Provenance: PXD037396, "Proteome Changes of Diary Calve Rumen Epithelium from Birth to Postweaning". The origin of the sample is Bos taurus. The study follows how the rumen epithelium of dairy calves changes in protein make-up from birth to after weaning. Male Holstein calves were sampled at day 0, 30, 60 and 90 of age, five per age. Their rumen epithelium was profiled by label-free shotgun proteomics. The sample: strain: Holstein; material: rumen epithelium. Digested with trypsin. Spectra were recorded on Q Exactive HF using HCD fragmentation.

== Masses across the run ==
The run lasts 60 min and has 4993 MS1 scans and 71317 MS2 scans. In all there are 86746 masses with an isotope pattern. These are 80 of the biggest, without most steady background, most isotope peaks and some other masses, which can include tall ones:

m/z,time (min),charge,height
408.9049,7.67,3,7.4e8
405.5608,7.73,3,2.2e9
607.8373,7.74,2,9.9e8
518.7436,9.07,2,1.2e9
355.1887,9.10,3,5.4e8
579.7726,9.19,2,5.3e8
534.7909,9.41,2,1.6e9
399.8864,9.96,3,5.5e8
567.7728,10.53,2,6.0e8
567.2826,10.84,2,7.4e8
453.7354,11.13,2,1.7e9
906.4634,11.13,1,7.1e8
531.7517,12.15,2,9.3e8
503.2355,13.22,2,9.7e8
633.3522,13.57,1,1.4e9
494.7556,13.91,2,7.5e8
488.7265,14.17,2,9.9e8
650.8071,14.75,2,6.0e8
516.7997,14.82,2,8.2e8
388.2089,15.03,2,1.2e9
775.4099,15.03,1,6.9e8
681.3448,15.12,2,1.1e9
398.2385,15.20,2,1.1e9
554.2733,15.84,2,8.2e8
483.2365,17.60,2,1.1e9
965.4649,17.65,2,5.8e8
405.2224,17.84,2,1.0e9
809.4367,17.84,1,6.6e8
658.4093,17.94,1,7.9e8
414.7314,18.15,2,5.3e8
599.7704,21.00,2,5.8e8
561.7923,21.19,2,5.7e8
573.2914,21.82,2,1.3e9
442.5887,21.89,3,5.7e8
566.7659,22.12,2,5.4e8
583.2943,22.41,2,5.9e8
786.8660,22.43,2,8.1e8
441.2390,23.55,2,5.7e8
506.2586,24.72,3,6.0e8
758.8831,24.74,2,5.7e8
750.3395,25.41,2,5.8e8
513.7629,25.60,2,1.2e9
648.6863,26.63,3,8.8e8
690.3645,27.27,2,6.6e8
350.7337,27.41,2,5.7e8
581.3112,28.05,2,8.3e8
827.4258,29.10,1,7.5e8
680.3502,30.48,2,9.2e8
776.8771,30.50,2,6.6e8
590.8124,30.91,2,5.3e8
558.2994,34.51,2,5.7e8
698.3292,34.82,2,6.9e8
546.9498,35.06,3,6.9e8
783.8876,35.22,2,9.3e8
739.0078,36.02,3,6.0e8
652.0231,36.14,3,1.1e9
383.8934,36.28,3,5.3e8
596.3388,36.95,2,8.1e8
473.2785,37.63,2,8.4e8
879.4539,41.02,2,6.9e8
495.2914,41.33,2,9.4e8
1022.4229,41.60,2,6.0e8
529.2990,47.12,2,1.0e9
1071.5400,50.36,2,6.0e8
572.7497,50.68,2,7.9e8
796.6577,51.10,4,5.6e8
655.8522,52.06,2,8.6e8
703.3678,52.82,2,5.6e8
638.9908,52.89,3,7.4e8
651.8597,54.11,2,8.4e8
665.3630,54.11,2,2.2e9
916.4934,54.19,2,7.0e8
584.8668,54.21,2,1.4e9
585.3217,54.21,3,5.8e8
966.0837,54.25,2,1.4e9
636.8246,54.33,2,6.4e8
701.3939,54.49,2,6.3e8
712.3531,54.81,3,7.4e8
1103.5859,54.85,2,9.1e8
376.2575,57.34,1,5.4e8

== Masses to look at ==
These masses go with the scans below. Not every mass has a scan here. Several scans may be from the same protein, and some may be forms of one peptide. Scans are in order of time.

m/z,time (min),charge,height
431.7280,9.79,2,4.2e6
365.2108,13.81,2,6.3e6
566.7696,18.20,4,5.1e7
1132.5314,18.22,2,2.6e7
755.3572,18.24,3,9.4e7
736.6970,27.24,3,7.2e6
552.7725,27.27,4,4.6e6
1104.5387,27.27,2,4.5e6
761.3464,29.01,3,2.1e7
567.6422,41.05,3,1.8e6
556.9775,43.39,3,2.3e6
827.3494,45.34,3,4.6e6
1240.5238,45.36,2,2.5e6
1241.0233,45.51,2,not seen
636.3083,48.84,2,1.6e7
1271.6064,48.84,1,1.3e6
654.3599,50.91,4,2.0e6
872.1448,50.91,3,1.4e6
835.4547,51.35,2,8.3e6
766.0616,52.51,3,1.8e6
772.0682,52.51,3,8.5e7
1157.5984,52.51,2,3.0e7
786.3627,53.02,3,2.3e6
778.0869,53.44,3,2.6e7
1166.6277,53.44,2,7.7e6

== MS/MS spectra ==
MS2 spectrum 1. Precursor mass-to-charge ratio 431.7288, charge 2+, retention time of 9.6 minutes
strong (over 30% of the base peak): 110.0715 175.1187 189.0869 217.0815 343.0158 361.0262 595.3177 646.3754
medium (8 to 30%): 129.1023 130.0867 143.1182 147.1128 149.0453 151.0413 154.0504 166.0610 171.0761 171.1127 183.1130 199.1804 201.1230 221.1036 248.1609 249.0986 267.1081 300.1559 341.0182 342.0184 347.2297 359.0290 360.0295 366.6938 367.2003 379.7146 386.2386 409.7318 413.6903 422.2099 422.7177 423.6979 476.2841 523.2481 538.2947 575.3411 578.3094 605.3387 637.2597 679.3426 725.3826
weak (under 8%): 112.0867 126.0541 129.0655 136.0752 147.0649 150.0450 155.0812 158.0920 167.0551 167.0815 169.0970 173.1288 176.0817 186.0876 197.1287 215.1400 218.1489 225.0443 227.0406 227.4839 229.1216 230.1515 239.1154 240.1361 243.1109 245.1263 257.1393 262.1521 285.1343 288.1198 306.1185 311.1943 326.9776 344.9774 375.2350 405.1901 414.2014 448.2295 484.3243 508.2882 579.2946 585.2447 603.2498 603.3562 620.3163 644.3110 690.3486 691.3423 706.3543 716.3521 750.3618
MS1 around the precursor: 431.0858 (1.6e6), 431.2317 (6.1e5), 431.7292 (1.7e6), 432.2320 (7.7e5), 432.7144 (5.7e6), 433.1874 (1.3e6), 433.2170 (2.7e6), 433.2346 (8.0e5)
Assigned peaks: 147.1128: y1 +K, 248.1609: y2 +T, 347.2297: y3 +V, 575.3411: y5 +VE, 646.3754: y6 +A, 217.0815: b2 +SE, 288.1198: b3 +A, 716.3521: b7, 129.1023: y1-H2O, 130.0867: y1-NH3, 230.1515: y2-H2O, 189.0869: a2
First choice: SEAVEVTK - secure

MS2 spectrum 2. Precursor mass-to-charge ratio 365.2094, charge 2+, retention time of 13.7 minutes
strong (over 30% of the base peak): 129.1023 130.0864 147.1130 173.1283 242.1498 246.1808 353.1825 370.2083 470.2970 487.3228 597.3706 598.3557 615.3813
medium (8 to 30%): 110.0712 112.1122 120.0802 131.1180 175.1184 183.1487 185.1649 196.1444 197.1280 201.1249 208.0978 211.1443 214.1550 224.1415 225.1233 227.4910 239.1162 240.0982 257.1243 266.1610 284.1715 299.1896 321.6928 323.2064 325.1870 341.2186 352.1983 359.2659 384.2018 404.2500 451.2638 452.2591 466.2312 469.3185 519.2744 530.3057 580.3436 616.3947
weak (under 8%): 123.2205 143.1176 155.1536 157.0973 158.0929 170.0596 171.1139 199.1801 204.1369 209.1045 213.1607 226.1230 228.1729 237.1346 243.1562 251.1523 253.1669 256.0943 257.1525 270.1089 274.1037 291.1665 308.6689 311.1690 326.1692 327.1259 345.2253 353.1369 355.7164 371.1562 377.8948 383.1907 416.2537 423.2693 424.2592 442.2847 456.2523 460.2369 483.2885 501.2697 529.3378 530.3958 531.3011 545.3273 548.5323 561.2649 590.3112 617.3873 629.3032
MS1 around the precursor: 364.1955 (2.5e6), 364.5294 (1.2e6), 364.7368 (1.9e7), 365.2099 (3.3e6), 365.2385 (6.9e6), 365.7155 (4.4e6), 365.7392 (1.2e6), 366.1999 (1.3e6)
Assigned peaks: 147.1130: y1 +K, 246.1808: y2 +V, 404.2500: y4 +GT, 519.2744: y5 +D, 590.3112: y6 +A, 211.1443: b2 +[+26.0157]-IA, 326.1692: b3 +D, 383.1907: b4 +G, 129.1023: y1-H2O, 130.0864: y1-NH3, 501.2697: y5-H2O, 466.2312: b5-H2O, 112.1122: a1, 183.1487: a2
First choice: [+26.0157]-IADGTVK - probable

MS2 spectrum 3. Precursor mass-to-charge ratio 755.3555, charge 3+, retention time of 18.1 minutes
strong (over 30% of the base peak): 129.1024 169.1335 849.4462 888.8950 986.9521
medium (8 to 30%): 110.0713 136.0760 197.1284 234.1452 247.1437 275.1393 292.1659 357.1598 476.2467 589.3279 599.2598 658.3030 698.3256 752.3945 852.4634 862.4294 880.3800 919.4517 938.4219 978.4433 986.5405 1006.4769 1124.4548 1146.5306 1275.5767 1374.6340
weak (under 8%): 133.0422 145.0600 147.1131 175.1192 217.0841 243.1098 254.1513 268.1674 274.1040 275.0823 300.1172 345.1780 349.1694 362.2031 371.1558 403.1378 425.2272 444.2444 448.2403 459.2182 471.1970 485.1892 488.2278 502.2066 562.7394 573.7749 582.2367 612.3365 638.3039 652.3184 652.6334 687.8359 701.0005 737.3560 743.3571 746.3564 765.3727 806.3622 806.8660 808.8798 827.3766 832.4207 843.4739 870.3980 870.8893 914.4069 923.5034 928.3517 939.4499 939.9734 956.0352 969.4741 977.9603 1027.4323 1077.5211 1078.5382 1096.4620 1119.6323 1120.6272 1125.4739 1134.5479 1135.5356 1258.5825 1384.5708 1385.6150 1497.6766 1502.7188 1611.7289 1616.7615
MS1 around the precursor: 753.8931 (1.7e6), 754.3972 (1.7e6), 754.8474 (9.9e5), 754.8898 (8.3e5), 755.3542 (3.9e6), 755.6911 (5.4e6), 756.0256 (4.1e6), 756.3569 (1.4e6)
Assigned peaks: 147.1131: y1 +K, 234.1452: y2 +S, 362.2031: y3 +Q, 476.2467: y4 +N, 589.3279: y5 +L, 752.3945: y6 +Y, 849.4462: y7 +P, 425.2272: y7(2+), 1146.5306: y9 +C[+57.0215]H, 573.7749: y9(2+), 1275.5767: y10 +E, 638.3039: y10(2+), 1374.6340: y11 +V, 687.8359: y11(2+), 1502.7188: y12 +Q, 1616.7615: y13 +N, 808.8798: y13(2+), 888.8950: y14(2+) +C[+57.0215], 938.4219: y15(2+) +V, 986.9521: y16(2+) +P, 658.3030: y16(3+), 701.0005: y17(3+) +K, 292.1659: b2 +YK, 129.1024: y1-H2O, 345.1780: y3-NH3, 459.2182: y4-NH3, 832.4207: y7-NH3, 969.4741: y8-NH3, 743.3571: y12-NH3(2+), 880.3800: y14-NH3(2+), 977.9603: y16-H2O(2+), 978.4433: y16-NH3(2+), 275.1393: b2-NH3, 169.1335: internal PV-CO, 197.1284: internal PV, 243.1098: internal NQ, 275.0823: internal C[+57.0215]N, 357.1598: internal PVC[+57.0215], 403.1378: internal C[+57.0215]NQ, 502.2066: internal VC[+57.0215]NQ, 599.2598: internal PVC[+57.0215]NQ, 698.3256: internal PVC[+57.0215]NQV, 110.0713: imm(H), 133.0422: imm(C(cam)), 136.0760: imm(Y)
First choice: YKPVC[+57.0215]NQVEC[+57.0215]HPYLNQSK - secure

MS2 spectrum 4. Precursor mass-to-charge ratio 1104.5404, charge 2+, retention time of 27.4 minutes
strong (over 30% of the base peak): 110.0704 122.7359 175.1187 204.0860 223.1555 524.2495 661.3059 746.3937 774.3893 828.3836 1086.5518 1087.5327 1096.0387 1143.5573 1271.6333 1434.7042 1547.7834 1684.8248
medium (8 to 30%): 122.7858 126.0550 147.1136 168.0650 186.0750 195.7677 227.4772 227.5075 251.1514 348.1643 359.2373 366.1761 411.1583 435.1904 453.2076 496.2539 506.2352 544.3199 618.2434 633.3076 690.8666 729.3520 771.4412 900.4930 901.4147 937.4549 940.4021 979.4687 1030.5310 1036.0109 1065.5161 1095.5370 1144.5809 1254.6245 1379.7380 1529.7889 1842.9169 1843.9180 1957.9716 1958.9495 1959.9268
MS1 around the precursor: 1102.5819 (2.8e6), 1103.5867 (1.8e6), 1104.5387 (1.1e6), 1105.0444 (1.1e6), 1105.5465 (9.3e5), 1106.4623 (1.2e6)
Assigned peaks: 175.1187: y1 +R, 359.2373: y3 +AI, 544.3199: y5 +GQ, 771.4412: y7 +QV, 900.4930: y8 +E, 1143.5573: y10 +NE, 1271.6333: y11 +Q, 1434.7042: y12 +Y, 1547.7834: y13 +L, 1684.8248: y14 +H, 1842.9169: y16 +SA, 1957.9716: y17 +D, 979.4687: y17(2+), 1036.0109: y18(2+) +I, 251.1514: b2 +HI, 366.1761: b3 +D, 453.2076: b4 +S, 524.2495: b5 +A, 661.3059: b6 +H, 774.3893: b7 +L, 937.4549: b8 +Y, 1065.5161: b9 +Q, 1254.6245: y11-NH3, 1529.7889: y13-H2O, 348.1643: b3-H2O, 435.1904: b4-H2O, 506.2352: b5-H2O, 223.1555: a2, 496.2539: a5, 633.3076: a6, 746.3937: a7, 1095.5370: p-H2O(2+), 1096.0387: p-NH3(2+), 110.0704: imm(H), 1843.9180: y16+i
First choice: HIDSAHLYQNEEQVGQAIR - secure

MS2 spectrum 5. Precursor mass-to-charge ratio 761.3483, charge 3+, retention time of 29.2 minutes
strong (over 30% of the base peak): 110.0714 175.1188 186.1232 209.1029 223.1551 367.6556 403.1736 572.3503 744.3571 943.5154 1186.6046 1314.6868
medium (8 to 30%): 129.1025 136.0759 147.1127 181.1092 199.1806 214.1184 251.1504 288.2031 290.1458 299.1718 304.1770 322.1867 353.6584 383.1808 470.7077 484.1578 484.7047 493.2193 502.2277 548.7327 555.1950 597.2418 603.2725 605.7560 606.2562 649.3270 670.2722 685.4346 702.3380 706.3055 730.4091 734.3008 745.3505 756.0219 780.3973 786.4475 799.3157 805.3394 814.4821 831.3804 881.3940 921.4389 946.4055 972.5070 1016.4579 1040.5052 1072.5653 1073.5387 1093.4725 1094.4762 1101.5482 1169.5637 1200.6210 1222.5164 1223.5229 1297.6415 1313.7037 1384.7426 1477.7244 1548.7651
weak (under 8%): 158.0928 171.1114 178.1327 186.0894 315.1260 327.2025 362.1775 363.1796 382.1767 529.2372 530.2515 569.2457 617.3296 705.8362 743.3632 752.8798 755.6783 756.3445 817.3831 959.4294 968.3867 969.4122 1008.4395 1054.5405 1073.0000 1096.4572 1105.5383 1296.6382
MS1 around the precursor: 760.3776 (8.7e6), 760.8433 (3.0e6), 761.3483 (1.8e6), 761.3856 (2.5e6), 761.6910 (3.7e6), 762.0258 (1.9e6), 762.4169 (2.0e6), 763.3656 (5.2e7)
Assigned peaks: 175.1188: y1 +R, 288.2031: y2 +I, 572.3503: y5 +GQV, 685.4346: y6 +I, 814.4821: y7 +E, 943.5154: y8 +E, 1072.5653: y9 +E, 1186.6046: y10 +N, 1477.7244: y12 +YQ, 1548.7651: y13 +A, 1016.4579: y17(2+), 1073.0000: y18(2+) +I, 251.1504: b2 +HI, 597.2418: b5 +DC[+57.0215]A, 734.3008: b6 +H, 367.6556: b6(2+), 805.3394: b7 +A, 403.1736: b7(2+), 484.7047: b8(2+) +Y, 1096.4572: b9 +Q, 548.7327: b9(2+), 605.7560: b10(2+) +N, 670.2722: b11(2+) +E, 799.3157: b13(2+) +EE, 158.0928: y1-NH3, 1054.5405: y9-H2O, 1169.5637: y10-NH3, 1296.6382: y11-H2O, 1297.6415: y11-NH3, 649.3270: y11-NH3(2+), 223.1551: a2, 569.2457: a5, 706.3055: a6, 755.6783: p-NH3(3+), 181.1092: internal AH-CO, 209.1029: internal AH, 484.1578: internal DC[+57.0215]AH, 110.0714: imm(H), 136.0759: imm(Y), 606.2562: b10(2+)+i
First choice: HIDC[+57.0215]AHAYQNEEEIGQVIR - probable
Likely co-fragmented peptide: LGQEFDEVTPDDR [z=2] - 171.1114: b2, 290.1458: y2, 299.1718: b3, 502.2277: y4, 603.2725: y5, 702.3380: y6, 831.3804: y7, 946.4055: y8, 1093.4725: y9, 1222.5164: y10

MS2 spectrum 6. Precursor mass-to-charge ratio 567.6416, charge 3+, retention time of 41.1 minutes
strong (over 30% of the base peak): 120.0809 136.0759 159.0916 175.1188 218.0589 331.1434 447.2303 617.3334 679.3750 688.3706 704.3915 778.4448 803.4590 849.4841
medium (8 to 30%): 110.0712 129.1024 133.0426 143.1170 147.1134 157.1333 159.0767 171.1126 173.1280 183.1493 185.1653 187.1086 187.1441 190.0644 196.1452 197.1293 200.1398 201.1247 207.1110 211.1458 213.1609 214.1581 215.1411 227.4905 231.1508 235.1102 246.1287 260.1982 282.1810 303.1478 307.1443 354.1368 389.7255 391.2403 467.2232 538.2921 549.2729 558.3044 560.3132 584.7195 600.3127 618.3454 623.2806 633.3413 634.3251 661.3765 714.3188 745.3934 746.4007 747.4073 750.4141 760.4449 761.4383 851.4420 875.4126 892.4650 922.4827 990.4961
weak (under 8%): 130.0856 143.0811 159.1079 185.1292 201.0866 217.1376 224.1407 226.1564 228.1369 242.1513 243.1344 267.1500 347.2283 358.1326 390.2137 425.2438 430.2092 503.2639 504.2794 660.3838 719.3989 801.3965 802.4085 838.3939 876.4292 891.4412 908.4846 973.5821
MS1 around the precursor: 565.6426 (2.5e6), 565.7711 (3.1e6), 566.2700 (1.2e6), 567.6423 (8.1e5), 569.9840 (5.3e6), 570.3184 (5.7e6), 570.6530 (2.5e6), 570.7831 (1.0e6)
Assigned peaks: 175.1188: y1 +R, 390.2137: y3 +SQ, 447.2303: y4 +G, 560.3132: y5 +L, 617.3334: y6 +G, 688.3706: y7 +A, 851.4420: y8 +Y, 354.1368: b3 +SHE, 467.2232: b4 +I, 679.3750: b6 +VL, 778.4448: b7 +V, 389.7255: b7(2+), 849.4841: b8 +A, 425.2438: b8(2+), 430.2092: y4-NH3, 600.3127: y6-NH3, 618.3454: b12-H2O(2+), 143.1170: internal VA-CO, 171.1126: internal VA, 185.1653: internal IV-CO, 213.1609: internal IV, 242.1513: internal AGL, 243.1344: internal EI, 110.0712: imm(H), 136.0759: imm(Y)
First choice: SHEIVLVAYAGLGSQR as its M+1 isotope - secure

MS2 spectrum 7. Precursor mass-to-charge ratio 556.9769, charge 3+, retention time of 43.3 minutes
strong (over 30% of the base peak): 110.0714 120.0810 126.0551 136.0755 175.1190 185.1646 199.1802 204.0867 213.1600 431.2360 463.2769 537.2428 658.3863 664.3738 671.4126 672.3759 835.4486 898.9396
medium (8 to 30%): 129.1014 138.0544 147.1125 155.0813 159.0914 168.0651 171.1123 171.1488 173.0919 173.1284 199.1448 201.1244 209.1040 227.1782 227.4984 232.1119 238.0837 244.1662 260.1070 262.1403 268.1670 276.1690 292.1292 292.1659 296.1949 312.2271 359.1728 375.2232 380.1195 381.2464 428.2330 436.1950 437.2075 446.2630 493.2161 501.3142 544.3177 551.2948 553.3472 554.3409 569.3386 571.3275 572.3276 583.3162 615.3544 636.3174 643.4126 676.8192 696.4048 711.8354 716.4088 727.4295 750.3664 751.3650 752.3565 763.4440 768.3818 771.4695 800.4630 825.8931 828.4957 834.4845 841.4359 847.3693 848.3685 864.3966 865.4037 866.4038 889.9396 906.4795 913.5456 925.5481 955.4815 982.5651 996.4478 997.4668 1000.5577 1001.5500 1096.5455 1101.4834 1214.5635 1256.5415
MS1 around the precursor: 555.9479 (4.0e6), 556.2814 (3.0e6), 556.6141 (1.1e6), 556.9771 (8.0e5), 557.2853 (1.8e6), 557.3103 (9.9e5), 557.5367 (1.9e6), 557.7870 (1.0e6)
Assigned peaks: 175.1190: y1 +R, 431.2360: y4 +GAQ, 544.3177: y5 +L, 615.3544: y6 +A, 672.3759: y7 +G, 835.4486: y8 +Y, 906.4795: y9 +A, 551.2948: b5, 664.3738: b6 +L, 763.4440: b7 +V, 834.4845: b8 +A, 110.0714: imm(H), 136.0755: imm(Y)
First choice: SHNIVLVAYGALGAQR - secure
Likely co-fragmented peptide: LVVVC[+57.0215]VMNNVTC[+57.0215]TR [z=3] - 213.1600: b2, 276.1690: y2, 312.2271: b3, 436.1950: y3, 537.2428: y4, 571.3275: b5, 636.3174: y5, 864.3966: y7

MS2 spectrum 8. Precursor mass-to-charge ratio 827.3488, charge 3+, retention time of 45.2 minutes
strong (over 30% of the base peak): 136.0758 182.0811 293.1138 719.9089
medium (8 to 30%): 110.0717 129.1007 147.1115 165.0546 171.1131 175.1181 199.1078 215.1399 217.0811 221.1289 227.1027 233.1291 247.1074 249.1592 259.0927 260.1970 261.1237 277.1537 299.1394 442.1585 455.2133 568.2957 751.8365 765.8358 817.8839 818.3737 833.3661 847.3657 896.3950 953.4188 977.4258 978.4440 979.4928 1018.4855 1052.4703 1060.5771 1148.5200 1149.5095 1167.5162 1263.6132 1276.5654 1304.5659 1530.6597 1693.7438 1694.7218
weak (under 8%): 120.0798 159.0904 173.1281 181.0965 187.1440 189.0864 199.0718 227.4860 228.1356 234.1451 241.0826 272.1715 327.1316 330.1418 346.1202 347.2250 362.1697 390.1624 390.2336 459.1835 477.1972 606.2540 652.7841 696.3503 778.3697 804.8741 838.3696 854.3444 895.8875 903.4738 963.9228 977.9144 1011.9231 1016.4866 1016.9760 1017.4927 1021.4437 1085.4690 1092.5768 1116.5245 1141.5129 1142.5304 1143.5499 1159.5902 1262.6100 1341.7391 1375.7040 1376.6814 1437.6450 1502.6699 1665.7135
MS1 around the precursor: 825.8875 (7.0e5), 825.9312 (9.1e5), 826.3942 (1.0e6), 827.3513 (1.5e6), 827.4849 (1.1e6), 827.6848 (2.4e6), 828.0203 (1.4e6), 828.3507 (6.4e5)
Assigned peaks: 182.0811: y1 +Y, 327.1316: b2 +YY, 442.1585: b3 +D, 854.3444: b6 +FQH, 953.4188: b7 +V, 1052.4703: b8 +V, 1167.5162: b9 +D, 1304.5659: b10 +H, 652.7841: b10(2+), 1530.6597: b12 +PE, 765.8358: b12(2+), 1693.7438: b13 +Y, 847.3657: b13(2+), 895.8875: b14(2+) +P, 977.4258: b15(2+) +Y, 1085.4690: b17(2+) +SE, 293.1138: y2-H2O, 1149.5095: b9-H2O, 838.3696: b13-H2O(2+), 1011.9231: b16-H2O(2+), 299.1394: a2, 1276.5654: a10, 1502.6699: a12, 390.1624: internal PEY, 477.1972: internal PYSE, 110.0717: imm(H), 120.0798: imm(F), 136.0758: imm(Y), 896.3950: b14(2+)+i
First choice: YYDFQHVVDHPEYPYSEEY - secure

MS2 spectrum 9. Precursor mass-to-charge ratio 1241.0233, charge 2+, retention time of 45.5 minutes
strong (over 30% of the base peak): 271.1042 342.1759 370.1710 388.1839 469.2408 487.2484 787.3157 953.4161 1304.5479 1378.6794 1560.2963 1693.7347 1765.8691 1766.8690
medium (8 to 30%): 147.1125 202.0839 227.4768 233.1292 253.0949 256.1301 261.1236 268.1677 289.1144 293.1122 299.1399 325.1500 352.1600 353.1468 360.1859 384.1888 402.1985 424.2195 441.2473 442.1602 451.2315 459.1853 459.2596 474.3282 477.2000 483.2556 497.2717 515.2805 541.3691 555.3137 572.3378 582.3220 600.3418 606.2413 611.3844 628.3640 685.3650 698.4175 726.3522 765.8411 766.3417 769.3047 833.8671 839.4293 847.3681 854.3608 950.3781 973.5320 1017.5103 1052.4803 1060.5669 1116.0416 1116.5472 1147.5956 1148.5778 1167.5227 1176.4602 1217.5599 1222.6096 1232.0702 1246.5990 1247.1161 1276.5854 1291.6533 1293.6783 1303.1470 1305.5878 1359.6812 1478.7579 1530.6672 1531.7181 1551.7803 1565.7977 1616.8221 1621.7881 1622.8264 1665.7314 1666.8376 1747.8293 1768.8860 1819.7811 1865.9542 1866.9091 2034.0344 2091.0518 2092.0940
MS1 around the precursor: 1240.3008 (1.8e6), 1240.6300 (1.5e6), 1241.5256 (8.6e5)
Assigned peaks: 787.3157: y6, 950.3781: y7 +Y, 1176.4602: y9 +PE, 442.1602: b3 +YYD, 854.3608: b6 +FQH, 953.4161: b7 +V, 1052.4803: b8 +V, 1167.5227: b9 +D, 1304.5479: b10 +H, 1530.6672: b12 +PE, 765.8411: b12(2+), 1693.7347: b13 +Y, 847.3681: b13(2+), 293.1122: y2-H2O, 769.3047: y6-H2O, 299.1399: a2, 1665.7314: a13, 766.3417: b12(2+)+i
First choice: YYDFQHVVDHPEYPYSEEY as its M+1 isotope - favoured

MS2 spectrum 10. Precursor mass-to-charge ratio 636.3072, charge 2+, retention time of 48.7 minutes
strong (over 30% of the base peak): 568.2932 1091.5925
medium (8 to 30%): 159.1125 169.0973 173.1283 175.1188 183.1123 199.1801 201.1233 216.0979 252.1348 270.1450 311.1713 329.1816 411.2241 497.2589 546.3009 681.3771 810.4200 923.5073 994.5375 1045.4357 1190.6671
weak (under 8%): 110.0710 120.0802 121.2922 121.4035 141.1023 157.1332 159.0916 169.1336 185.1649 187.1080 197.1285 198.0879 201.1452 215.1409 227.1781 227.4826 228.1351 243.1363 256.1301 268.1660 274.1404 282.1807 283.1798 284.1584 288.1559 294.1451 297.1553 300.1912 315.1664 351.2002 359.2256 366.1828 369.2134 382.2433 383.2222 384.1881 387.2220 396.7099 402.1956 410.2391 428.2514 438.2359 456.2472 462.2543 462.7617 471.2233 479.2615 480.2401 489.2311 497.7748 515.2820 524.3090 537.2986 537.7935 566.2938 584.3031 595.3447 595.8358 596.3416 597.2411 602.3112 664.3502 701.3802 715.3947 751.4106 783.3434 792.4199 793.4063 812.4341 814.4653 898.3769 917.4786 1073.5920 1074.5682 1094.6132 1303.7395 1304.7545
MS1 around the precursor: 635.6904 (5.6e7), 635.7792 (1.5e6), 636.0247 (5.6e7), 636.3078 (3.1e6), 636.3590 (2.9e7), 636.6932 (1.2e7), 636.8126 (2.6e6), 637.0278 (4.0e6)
Assigned peaks: 175.1188: y1 +R, 597.2411: y4 +DFC[+57.0215], 783.3434: y6 +SV, 898.3769: y7 +D, 1045.4357: y8 +F, 227.1781: b2 +LI, 199.1801: a2, 120.0802: imm(F)
First choice: LIFDSVDFC[+57.0215]R - probable
Likely co-fragmented peptide: ISSVQSIVPALEIANAHR [z=3] - 201.1233: b2, 288.1559: b3, 387.2220: b4, 497.2589: y4, 515.2820: b5, 568.2932: y5, 602.3112: b6, 681.3771: y6, 715.3947: b7, 810.4200: y7, 814.4653: b8, 923.5073: y8, 994.5375: y9, 1091.5925: y10, 1190.6671: y11, 1303.7395: y12

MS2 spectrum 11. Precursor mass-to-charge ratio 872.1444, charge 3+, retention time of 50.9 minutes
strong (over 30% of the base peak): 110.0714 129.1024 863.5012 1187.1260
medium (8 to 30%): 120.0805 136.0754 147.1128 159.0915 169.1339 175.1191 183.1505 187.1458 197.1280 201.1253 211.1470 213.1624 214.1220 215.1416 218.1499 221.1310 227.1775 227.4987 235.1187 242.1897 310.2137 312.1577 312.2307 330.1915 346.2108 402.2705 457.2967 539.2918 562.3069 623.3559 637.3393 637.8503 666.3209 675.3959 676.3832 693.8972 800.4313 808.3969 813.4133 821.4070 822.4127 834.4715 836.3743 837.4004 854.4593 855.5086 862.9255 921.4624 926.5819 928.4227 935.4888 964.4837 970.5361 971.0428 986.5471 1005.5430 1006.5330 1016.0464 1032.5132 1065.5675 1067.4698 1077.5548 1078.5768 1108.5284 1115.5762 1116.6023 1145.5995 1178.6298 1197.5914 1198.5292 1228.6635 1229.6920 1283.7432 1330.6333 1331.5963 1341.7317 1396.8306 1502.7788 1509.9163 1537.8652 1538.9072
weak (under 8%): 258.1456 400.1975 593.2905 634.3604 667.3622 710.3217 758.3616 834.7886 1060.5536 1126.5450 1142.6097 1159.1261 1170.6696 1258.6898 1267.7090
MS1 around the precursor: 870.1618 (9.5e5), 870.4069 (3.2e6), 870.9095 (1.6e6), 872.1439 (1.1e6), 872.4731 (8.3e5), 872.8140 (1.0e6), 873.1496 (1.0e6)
Assigned peaks: 147.1128: y1 +K, 218.1499: y2 +A, 402.2705: y4 +AI, 562.3069: y5 +C[+57.0215], 675.3959: y6 +L, 986.5471: y9 +DPV, 1115.5762: y10 +E, 1228.6635: y11 +L, 1341.7317: y12 +L, 1537.8652: y14 +PV, 1016.0464: y18(2+), 1065.5675: y19(2+) +V, 1187.1260: y21(2+) +GW, 242.1897: b2 +IK, 1077.5548: b9, 539.2918: b9(2+), 637.3393: b11(2+) +PV, 693.8972: b12(2+) +L, 970.5361: b17(2+), 1142.6097: b20(2+) +LC[+57.0215]A, 129.1024: y1-H2O, 201.1253: y2-NH3, 1178.6298: y21-NH3(2+), 310.2137: internal PVL, 312.1577: internal DPV, 400.1975: internal WVN, 110.0714: imm(H), 159.0915: imm(W), 971.0428: b17(2+)+i
First choice: IKGWVNQNHPVLLEDPVLC[+57.0215]AIAK - secure

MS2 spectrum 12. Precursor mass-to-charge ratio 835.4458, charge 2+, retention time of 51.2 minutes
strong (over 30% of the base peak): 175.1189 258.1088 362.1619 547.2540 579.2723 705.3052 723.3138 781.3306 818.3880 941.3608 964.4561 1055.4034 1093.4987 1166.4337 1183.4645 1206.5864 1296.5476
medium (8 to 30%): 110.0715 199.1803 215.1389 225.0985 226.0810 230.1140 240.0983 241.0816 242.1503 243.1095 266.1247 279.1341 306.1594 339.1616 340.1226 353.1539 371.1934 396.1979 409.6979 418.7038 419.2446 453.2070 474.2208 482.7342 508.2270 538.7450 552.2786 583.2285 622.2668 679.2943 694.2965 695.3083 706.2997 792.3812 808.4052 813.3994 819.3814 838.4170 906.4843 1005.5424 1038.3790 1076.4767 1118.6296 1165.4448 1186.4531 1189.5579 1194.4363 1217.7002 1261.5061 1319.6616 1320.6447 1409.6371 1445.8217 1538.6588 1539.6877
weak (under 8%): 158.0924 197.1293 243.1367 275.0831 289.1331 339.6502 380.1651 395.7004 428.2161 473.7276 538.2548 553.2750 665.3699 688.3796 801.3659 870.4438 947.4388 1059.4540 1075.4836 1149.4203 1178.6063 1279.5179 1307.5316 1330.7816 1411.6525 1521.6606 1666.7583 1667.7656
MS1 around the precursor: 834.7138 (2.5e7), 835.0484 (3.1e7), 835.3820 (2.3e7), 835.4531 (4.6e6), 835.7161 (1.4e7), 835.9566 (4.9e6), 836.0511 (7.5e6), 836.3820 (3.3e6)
Assigned peaks: 175.1189: y1 +R, 688.3796: y7, 906.4843: y9 +AF, 1005.5424: y10 +V, 1118.6296: y11 +L, 1217.7002: y12 +V, 1330.7816: y13 +I, 1445.8217: y14 +D, 225.0985: b2 +SH, 340.1226: b3 +D, 453.2070: b4 +I, 552.2786: b5 +V, 665.3699: b6 +L, 158.0924: y1-NH3, 110.0715: imm(H)
First choice: SHDIVLVAFGALGSQR - favoured; SHDIVLVAYGALGAQR - outside chance
The fragments do not clearly separate these candidates.

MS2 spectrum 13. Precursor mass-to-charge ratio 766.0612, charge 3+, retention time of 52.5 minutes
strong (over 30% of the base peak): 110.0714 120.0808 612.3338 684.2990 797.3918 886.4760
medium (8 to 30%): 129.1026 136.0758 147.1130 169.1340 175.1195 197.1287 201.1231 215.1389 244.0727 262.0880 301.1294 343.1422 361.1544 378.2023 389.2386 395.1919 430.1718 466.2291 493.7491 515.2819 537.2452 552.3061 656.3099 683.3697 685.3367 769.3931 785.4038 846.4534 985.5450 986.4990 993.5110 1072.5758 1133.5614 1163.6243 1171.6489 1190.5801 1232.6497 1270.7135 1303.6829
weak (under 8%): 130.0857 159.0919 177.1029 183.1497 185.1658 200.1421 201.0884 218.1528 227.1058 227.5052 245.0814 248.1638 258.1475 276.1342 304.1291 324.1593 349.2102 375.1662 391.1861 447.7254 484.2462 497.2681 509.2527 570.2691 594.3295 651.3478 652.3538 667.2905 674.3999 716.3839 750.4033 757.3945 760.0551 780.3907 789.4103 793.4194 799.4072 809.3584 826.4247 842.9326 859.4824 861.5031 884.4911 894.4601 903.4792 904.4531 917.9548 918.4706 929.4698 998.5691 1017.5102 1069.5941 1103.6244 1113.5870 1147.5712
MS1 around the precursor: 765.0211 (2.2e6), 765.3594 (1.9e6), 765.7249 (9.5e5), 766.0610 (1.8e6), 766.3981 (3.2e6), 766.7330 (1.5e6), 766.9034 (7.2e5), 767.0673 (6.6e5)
Assigned peaks: 147.1130: y1 +K, 218.1528: y2 +A, 515.2819: y5 +PEA, 258.1475: y5(2+), 612.3338: y6 +P, 683.3697: y7 +A, 929.4698: y9 +T[-18.0106]Y, 986.4990: y10 +G, 493.7491: y10(2+), 1133.5614: y11 +F, 1190.5801: y12 +G, 1303.6829: y13 +L, 750.4033: y15(2+) +PV, 537.2452: b5, 684.2990: b6 +F, 797.3918: b7 +I, 894.4601: b8 +P, 447.7254: b8(2+), 993.5110: b9 +V, 497.2681: b9(2+), 1163.6243: b11 +LG, 842.9326: b16(2+), 129.1026: y1-H2O, 130.0857: y1-NH3, 201.1231: y2-NH3, 594.3295: y6-H2O, 667.2905: b6-NH3, 200.1421: a2, 760.0551: p-H2O(3+), 169.1340: internal PV-CO, 197.1287: internal PV, 201.0884: internal EA, 304.1291: internal GT[-18.0106]Y, 375.1662: internal GT[-18.0106]YA, 395.1919: internal APPE, 466.2291: internal PPEAA, 110.0714: imm(H), 120.0808: imm(F), 136.0758: imm(Y)
First choice: LNDGHFIPVLGFGT[-18.0106]YAPPEAAK - probable

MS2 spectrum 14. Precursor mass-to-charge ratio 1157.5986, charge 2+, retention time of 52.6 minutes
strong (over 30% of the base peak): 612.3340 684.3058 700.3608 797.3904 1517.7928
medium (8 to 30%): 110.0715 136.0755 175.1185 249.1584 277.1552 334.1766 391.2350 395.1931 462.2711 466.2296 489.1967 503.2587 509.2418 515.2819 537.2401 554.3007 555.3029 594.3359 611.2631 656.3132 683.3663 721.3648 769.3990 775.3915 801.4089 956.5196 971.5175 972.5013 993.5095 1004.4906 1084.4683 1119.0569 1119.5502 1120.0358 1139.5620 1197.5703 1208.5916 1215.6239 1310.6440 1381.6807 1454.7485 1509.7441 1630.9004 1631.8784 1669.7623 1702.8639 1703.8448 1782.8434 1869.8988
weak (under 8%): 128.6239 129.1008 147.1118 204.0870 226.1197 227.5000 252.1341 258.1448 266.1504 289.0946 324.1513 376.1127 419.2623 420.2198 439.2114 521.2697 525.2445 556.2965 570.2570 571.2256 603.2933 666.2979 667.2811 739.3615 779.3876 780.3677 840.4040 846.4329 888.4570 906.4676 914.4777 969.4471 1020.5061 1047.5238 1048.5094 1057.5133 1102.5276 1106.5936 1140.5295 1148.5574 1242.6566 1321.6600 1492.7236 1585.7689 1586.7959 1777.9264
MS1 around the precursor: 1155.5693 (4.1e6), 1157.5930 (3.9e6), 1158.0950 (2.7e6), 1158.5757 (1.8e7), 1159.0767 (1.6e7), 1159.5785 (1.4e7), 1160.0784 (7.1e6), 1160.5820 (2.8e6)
Compared with scan 13, this peptide measures about 18.02 Da heavier. Recurring here: scan 13's b5, b6, b7, b9, y1, y5, y6 and y7. Moved by the same mass: that scan's y12 to 1208.5916.
Assigned peaks: 147.1118: y1 +K, 515.2819: y5, 612.3340: y6 +P, 683.3663: y7 +A, 846.4329: y8 +Y, 1004.4906: y10 +GT, 1208.5916: y12 +GF, 1321.6600: y13 +L, 1517.7928: y15 +PV, 1630.9004: y16 +I, 1777.9264: y17 +F, 537.2401: b5, 684.3058: b6 +F, 797.3904: b7 +I, 993.5095: b9 +PV, 1106.5936: b10 +L, 1702.8639: b16, 129.1008: y1-H2O, 666.2979: b6-H2O, 667.2811: b6-NH3, 779.3876: b7-H2O, 780.3677: b7-NH3, 509.2418: a5, 656.3132: a6, 769.3990: a7, 266.1504: internal APP, 324.1513: internal PPE, 395.1931: internal APPE, 466.2296: internal PPEAA, 110.0715: imm(H), 136.0755: imm(Y)
First choice: LNDGHFIPVLGFGTYAPPEAAK - secure
Likely co-fragmented peptide: LYGISLC[+57.0215]QAILDETKGDYEK [z=2] - 277.1552: b2, 334.1766: b3, 611.2631: y5, 739.3615: y6, 840.4040: y7, 969.4471: y8, 1084.4683: y9, 1310.6440: y11, 1381.6807: y12, 1509.7441: y13, 1669.7623: y14, 1782.8434: y15

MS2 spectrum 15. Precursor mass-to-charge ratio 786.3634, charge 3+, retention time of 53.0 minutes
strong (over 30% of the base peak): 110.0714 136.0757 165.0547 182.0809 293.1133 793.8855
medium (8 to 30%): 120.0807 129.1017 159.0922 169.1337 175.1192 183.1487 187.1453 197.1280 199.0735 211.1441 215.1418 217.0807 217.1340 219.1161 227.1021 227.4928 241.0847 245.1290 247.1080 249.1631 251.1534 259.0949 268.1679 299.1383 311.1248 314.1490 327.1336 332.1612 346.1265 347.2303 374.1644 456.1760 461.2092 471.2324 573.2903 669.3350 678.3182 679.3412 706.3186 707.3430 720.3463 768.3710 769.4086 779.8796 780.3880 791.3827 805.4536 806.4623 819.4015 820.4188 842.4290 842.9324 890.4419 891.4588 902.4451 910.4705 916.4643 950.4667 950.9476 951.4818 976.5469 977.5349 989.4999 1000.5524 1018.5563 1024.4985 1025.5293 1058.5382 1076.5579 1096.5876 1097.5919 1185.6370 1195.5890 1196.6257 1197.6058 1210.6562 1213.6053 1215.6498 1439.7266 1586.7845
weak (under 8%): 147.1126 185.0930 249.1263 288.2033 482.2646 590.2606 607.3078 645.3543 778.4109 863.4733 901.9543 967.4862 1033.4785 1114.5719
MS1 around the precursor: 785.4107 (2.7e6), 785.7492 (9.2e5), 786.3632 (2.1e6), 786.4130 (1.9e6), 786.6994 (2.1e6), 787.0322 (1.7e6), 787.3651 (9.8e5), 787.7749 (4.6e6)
Assigned peaks: 182.0809: y1 +Y, 311.1248: y2 +E, 327.1336: b2 +YY, 456.1760: b3 +E, 706.3186: b5 +LH, 819.4015: b6 +L, 890.4419: b7 +A, 989.4999: b8 +V, 1076.5579: b9 +S, 1213.6053: b10 +H, 607.3078: b10(2+), 720.3463: b12(2+) +PE, 1586.7845: b13 +F, 793.8855: b13(2+), 293.1133: y2-H2O, 1058.5382: b9-H2O, 1195.5890: b10-H2O, 950.4667: b16-H2O(2+), 299.1383: a2, 217.0807: internal SE, 217.1340: internal FP-CO, 227.1021: internal PE, 245.1290: internal FP, 314.1490: internal PFS-H2O, 332.1612: internal PFS, 346.1265: internal SEE, 110.0714: imm(H), 120.0807: imm(F), 136.0757: imm(Y)
First choice: YYELHLAVSHPEFPFSEEY - secure

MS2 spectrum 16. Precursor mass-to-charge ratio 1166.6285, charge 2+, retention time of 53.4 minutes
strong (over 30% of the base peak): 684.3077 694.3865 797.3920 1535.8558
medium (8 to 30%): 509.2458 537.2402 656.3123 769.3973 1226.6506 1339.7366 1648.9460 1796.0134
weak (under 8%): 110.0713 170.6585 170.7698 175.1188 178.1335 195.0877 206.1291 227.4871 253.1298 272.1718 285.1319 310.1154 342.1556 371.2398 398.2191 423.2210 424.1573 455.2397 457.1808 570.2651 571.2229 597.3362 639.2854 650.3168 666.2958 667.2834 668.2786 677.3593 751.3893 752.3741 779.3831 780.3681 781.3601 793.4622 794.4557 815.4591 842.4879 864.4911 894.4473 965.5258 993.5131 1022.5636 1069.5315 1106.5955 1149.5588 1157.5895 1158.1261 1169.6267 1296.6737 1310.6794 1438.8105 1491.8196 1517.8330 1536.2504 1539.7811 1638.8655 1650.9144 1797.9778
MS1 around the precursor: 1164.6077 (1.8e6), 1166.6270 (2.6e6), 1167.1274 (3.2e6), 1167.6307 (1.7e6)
Assigned peaks: 175.1188: y1 +R, 272.1718: y2 +P, 371.2398: y3 +V, 597.3362: y5 +PE, 694.3865: y6 +P, 793.4622: y7 +V, 864.4911: y8 +A, 1022.5636: y10 +GT, 1169.6267: y11 +F, 1226.6506: y12 +G, 1339.7366: y13 +L, 1438.8105: y14 +V, 1535.8558: y15 +P, 1648.9460: y16 +I, 1796.0134: y17 +F, 537.2402: b5, 684.3077: b6 +F, 797.3920: b7 +I, 894.4473: b8 +P, 993.5131: b9 +V, 1106.5955: b10 +L, 1310.6794: b12 +GF, 1539.7811: b15 +GTA, 1638.8655: b16 +V, 677.3593: y6-NH3, 1517.8330: y15-H2O, 666.2958: b6-H2O, 667.2834: b6-NH3, 779.3831: b7-H2O, 780.3681: b7-NH3, 509.2458: a5, 656.3123: a6, 769.3973: a7, 1158.1261: p-NH3(2+), 195.0877: internal GH, 285.1319: internal HF, 310.1154: internal DGH, 342.1556: internal GHF, 398.2191: internal HFI, 423.2210: internal VPPE, 424.1573: internal NDGH, 455.2397: internal GHFI, 457.1808: internal DGHF, 110.0713: imm(H)
First choice: LNDGHFIPVLGFGTAVPPEVPR - secure

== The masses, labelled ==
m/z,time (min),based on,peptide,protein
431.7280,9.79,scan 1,SEAVEVTK,a variant or close relative of NADP-dependent oxidoreductase domain-containing protein (A0ABI0NIP5)
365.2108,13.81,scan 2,[+26.0157]-IADGTVK,NADP-dependent oxidoreductase domain-containing protein (A0ABI0NIP5)
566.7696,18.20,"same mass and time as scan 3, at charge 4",YKPVC[+57.0215]NQVEC[+57.0215]HPYLNQSK,NADP-dependent oxidoreductase domain-containing protein (A0ABI0NIP5)
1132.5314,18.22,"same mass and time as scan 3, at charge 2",YKPVC[+57.0215]NQVEC[+57.0215]HPYLNQSK,NADP-dependent oxidoreductase domain-containing protein (A0ABI0NIP5)
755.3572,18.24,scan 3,YKPVC[+57.0215]NQVEC[+57.0215]HPYLNQSK,NADP-dependent oxidoreductase domain-containing protein (A0ABI0NIP5)
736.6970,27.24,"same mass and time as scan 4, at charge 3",HIDSAHLYQNEEQVGQAIR,a variant or close relative of NADP-dependent oxidoreductase domain-containing protein (A0ABI0NIP5)
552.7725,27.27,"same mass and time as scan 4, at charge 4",HIDSAHLYQNEEQVGQAIR,a variant or close relative of NADP-dependent oxidoreductase domain-containing protein (A0ABI0NIP5)
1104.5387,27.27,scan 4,HIDSAHLYQNEEQVGQAIR,a variant or close relative of NADP-dependent oxidoreductase domain-containing protein (A0ABI0NIP5)
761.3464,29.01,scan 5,HIDC[+57.0215]AHAYQNEEEIGQVIR,a variant or close relative of NADP-dependent oxidoreductase domain-containing protein (A0ABI0NIP5)
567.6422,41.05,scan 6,SHEIVLVAYAGLGSQR as its M+1 isotope,a variant or close relative of NADP-dependent oxidoreductase domain-containing protein (A0ABI0NIP5)
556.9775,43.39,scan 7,SHNIVLVAYGALGAQR,a variant or close relative of NADP-dependent oxidoreductase domain-containing protein (A0ABI0NIP5)
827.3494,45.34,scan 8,YYDFQHVVDHPEYPYSEEY,a variant or close relative of NADP-dependent oxidoreductase domain-containing protein (A0ABI0NIP5)
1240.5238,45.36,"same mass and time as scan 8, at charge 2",YYDFQHVVDHPEYPYSEEY,a variant or close relative of NADP-dependent oxidoreductase domain-containing protein (A0ABI0NIP5)
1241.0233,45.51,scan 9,YYDFQHVVDHPEYPYSEEY as its M+1 isotope (uncertain),"a variant or close relative of NADP-dependent oxidoreductase domain-containing protein (A0ABI0NIP5), if the peptide is right"
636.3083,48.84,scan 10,LIFDSVDFC[+57.0215]R,a variant or close relative of NADP-dependent oxidoreductase domain-containing protein (A0ABI0NIP5)
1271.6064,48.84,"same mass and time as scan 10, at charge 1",LIFDSVDFC[+57.0215]R,a variant or close relative of NADP-dependent oxidoreductase domain-containing protein (A0ABI0NIP5)
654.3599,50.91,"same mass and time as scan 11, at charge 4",IKGWVNQNHPVLLEDPVLC[+57.0215]AIAK,a variant or close relative of NADP-dependent oxidoreductase domain-containing protein (A0ABI0NIP5)
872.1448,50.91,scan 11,IKGWVNQNHPVLLEDPVLC[+57.0215]AIAK,a variant or close relative of NADP-dependent oxidoreductase domain-containing protein (A0ABI0NIP5)
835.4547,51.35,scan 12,SHDIVLVAFGALGSQR (uncertain),"NADP-dependent oxidoreductase domain-containing protein (A0ABI0NIP5), if the peptide is right"
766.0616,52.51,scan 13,LNDGHFIPVLGFGT[-18.0106]YAPPEAAK,NADP-dependent oxidoreductase domain-containing protein (A0ABI0NIP5)
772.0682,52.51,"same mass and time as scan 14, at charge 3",LNDGHFIPVLGFGTYAPPEAAK,NADP-dependent oxidoreductase domain-containing protein (A0ABI0NIP5)
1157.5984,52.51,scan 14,LNDGHFIPVLGFGTYAPPEAAK,NADP-dependent oxidoreductase domain-containing protein (A0ABI0NIP5)
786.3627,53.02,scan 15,YYELHLAVSHPEFPFSEEY,a variant or close relative of NADP-dependent oxidoreductase domain-containing protein (A0ABI0NIP5)
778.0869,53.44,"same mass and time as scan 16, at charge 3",LNDGHFIPVLGFGTAVPPEVPR,a variant or close relative of NADP-dependent oxidoreductase domain-containing protein (A0ABI0NIP5)
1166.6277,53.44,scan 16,LNDGHFIPVLGFGTAVPPEVPR,a variant or close relative of NADP-dependent oxidoreductase domain-containing protein (A0ABI0NIP5)

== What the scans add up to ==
- Scans 1, 2, 3, 4, 5, 6, 7, 8, 10, 11, 13, 14, 15 and 16: 13 peptides of NADP-dependent oxidoreductase domain-containing protein (LOC538060, A0ABI0NIP5) or of its close relatives. Scans 9 and 12 may belong here too.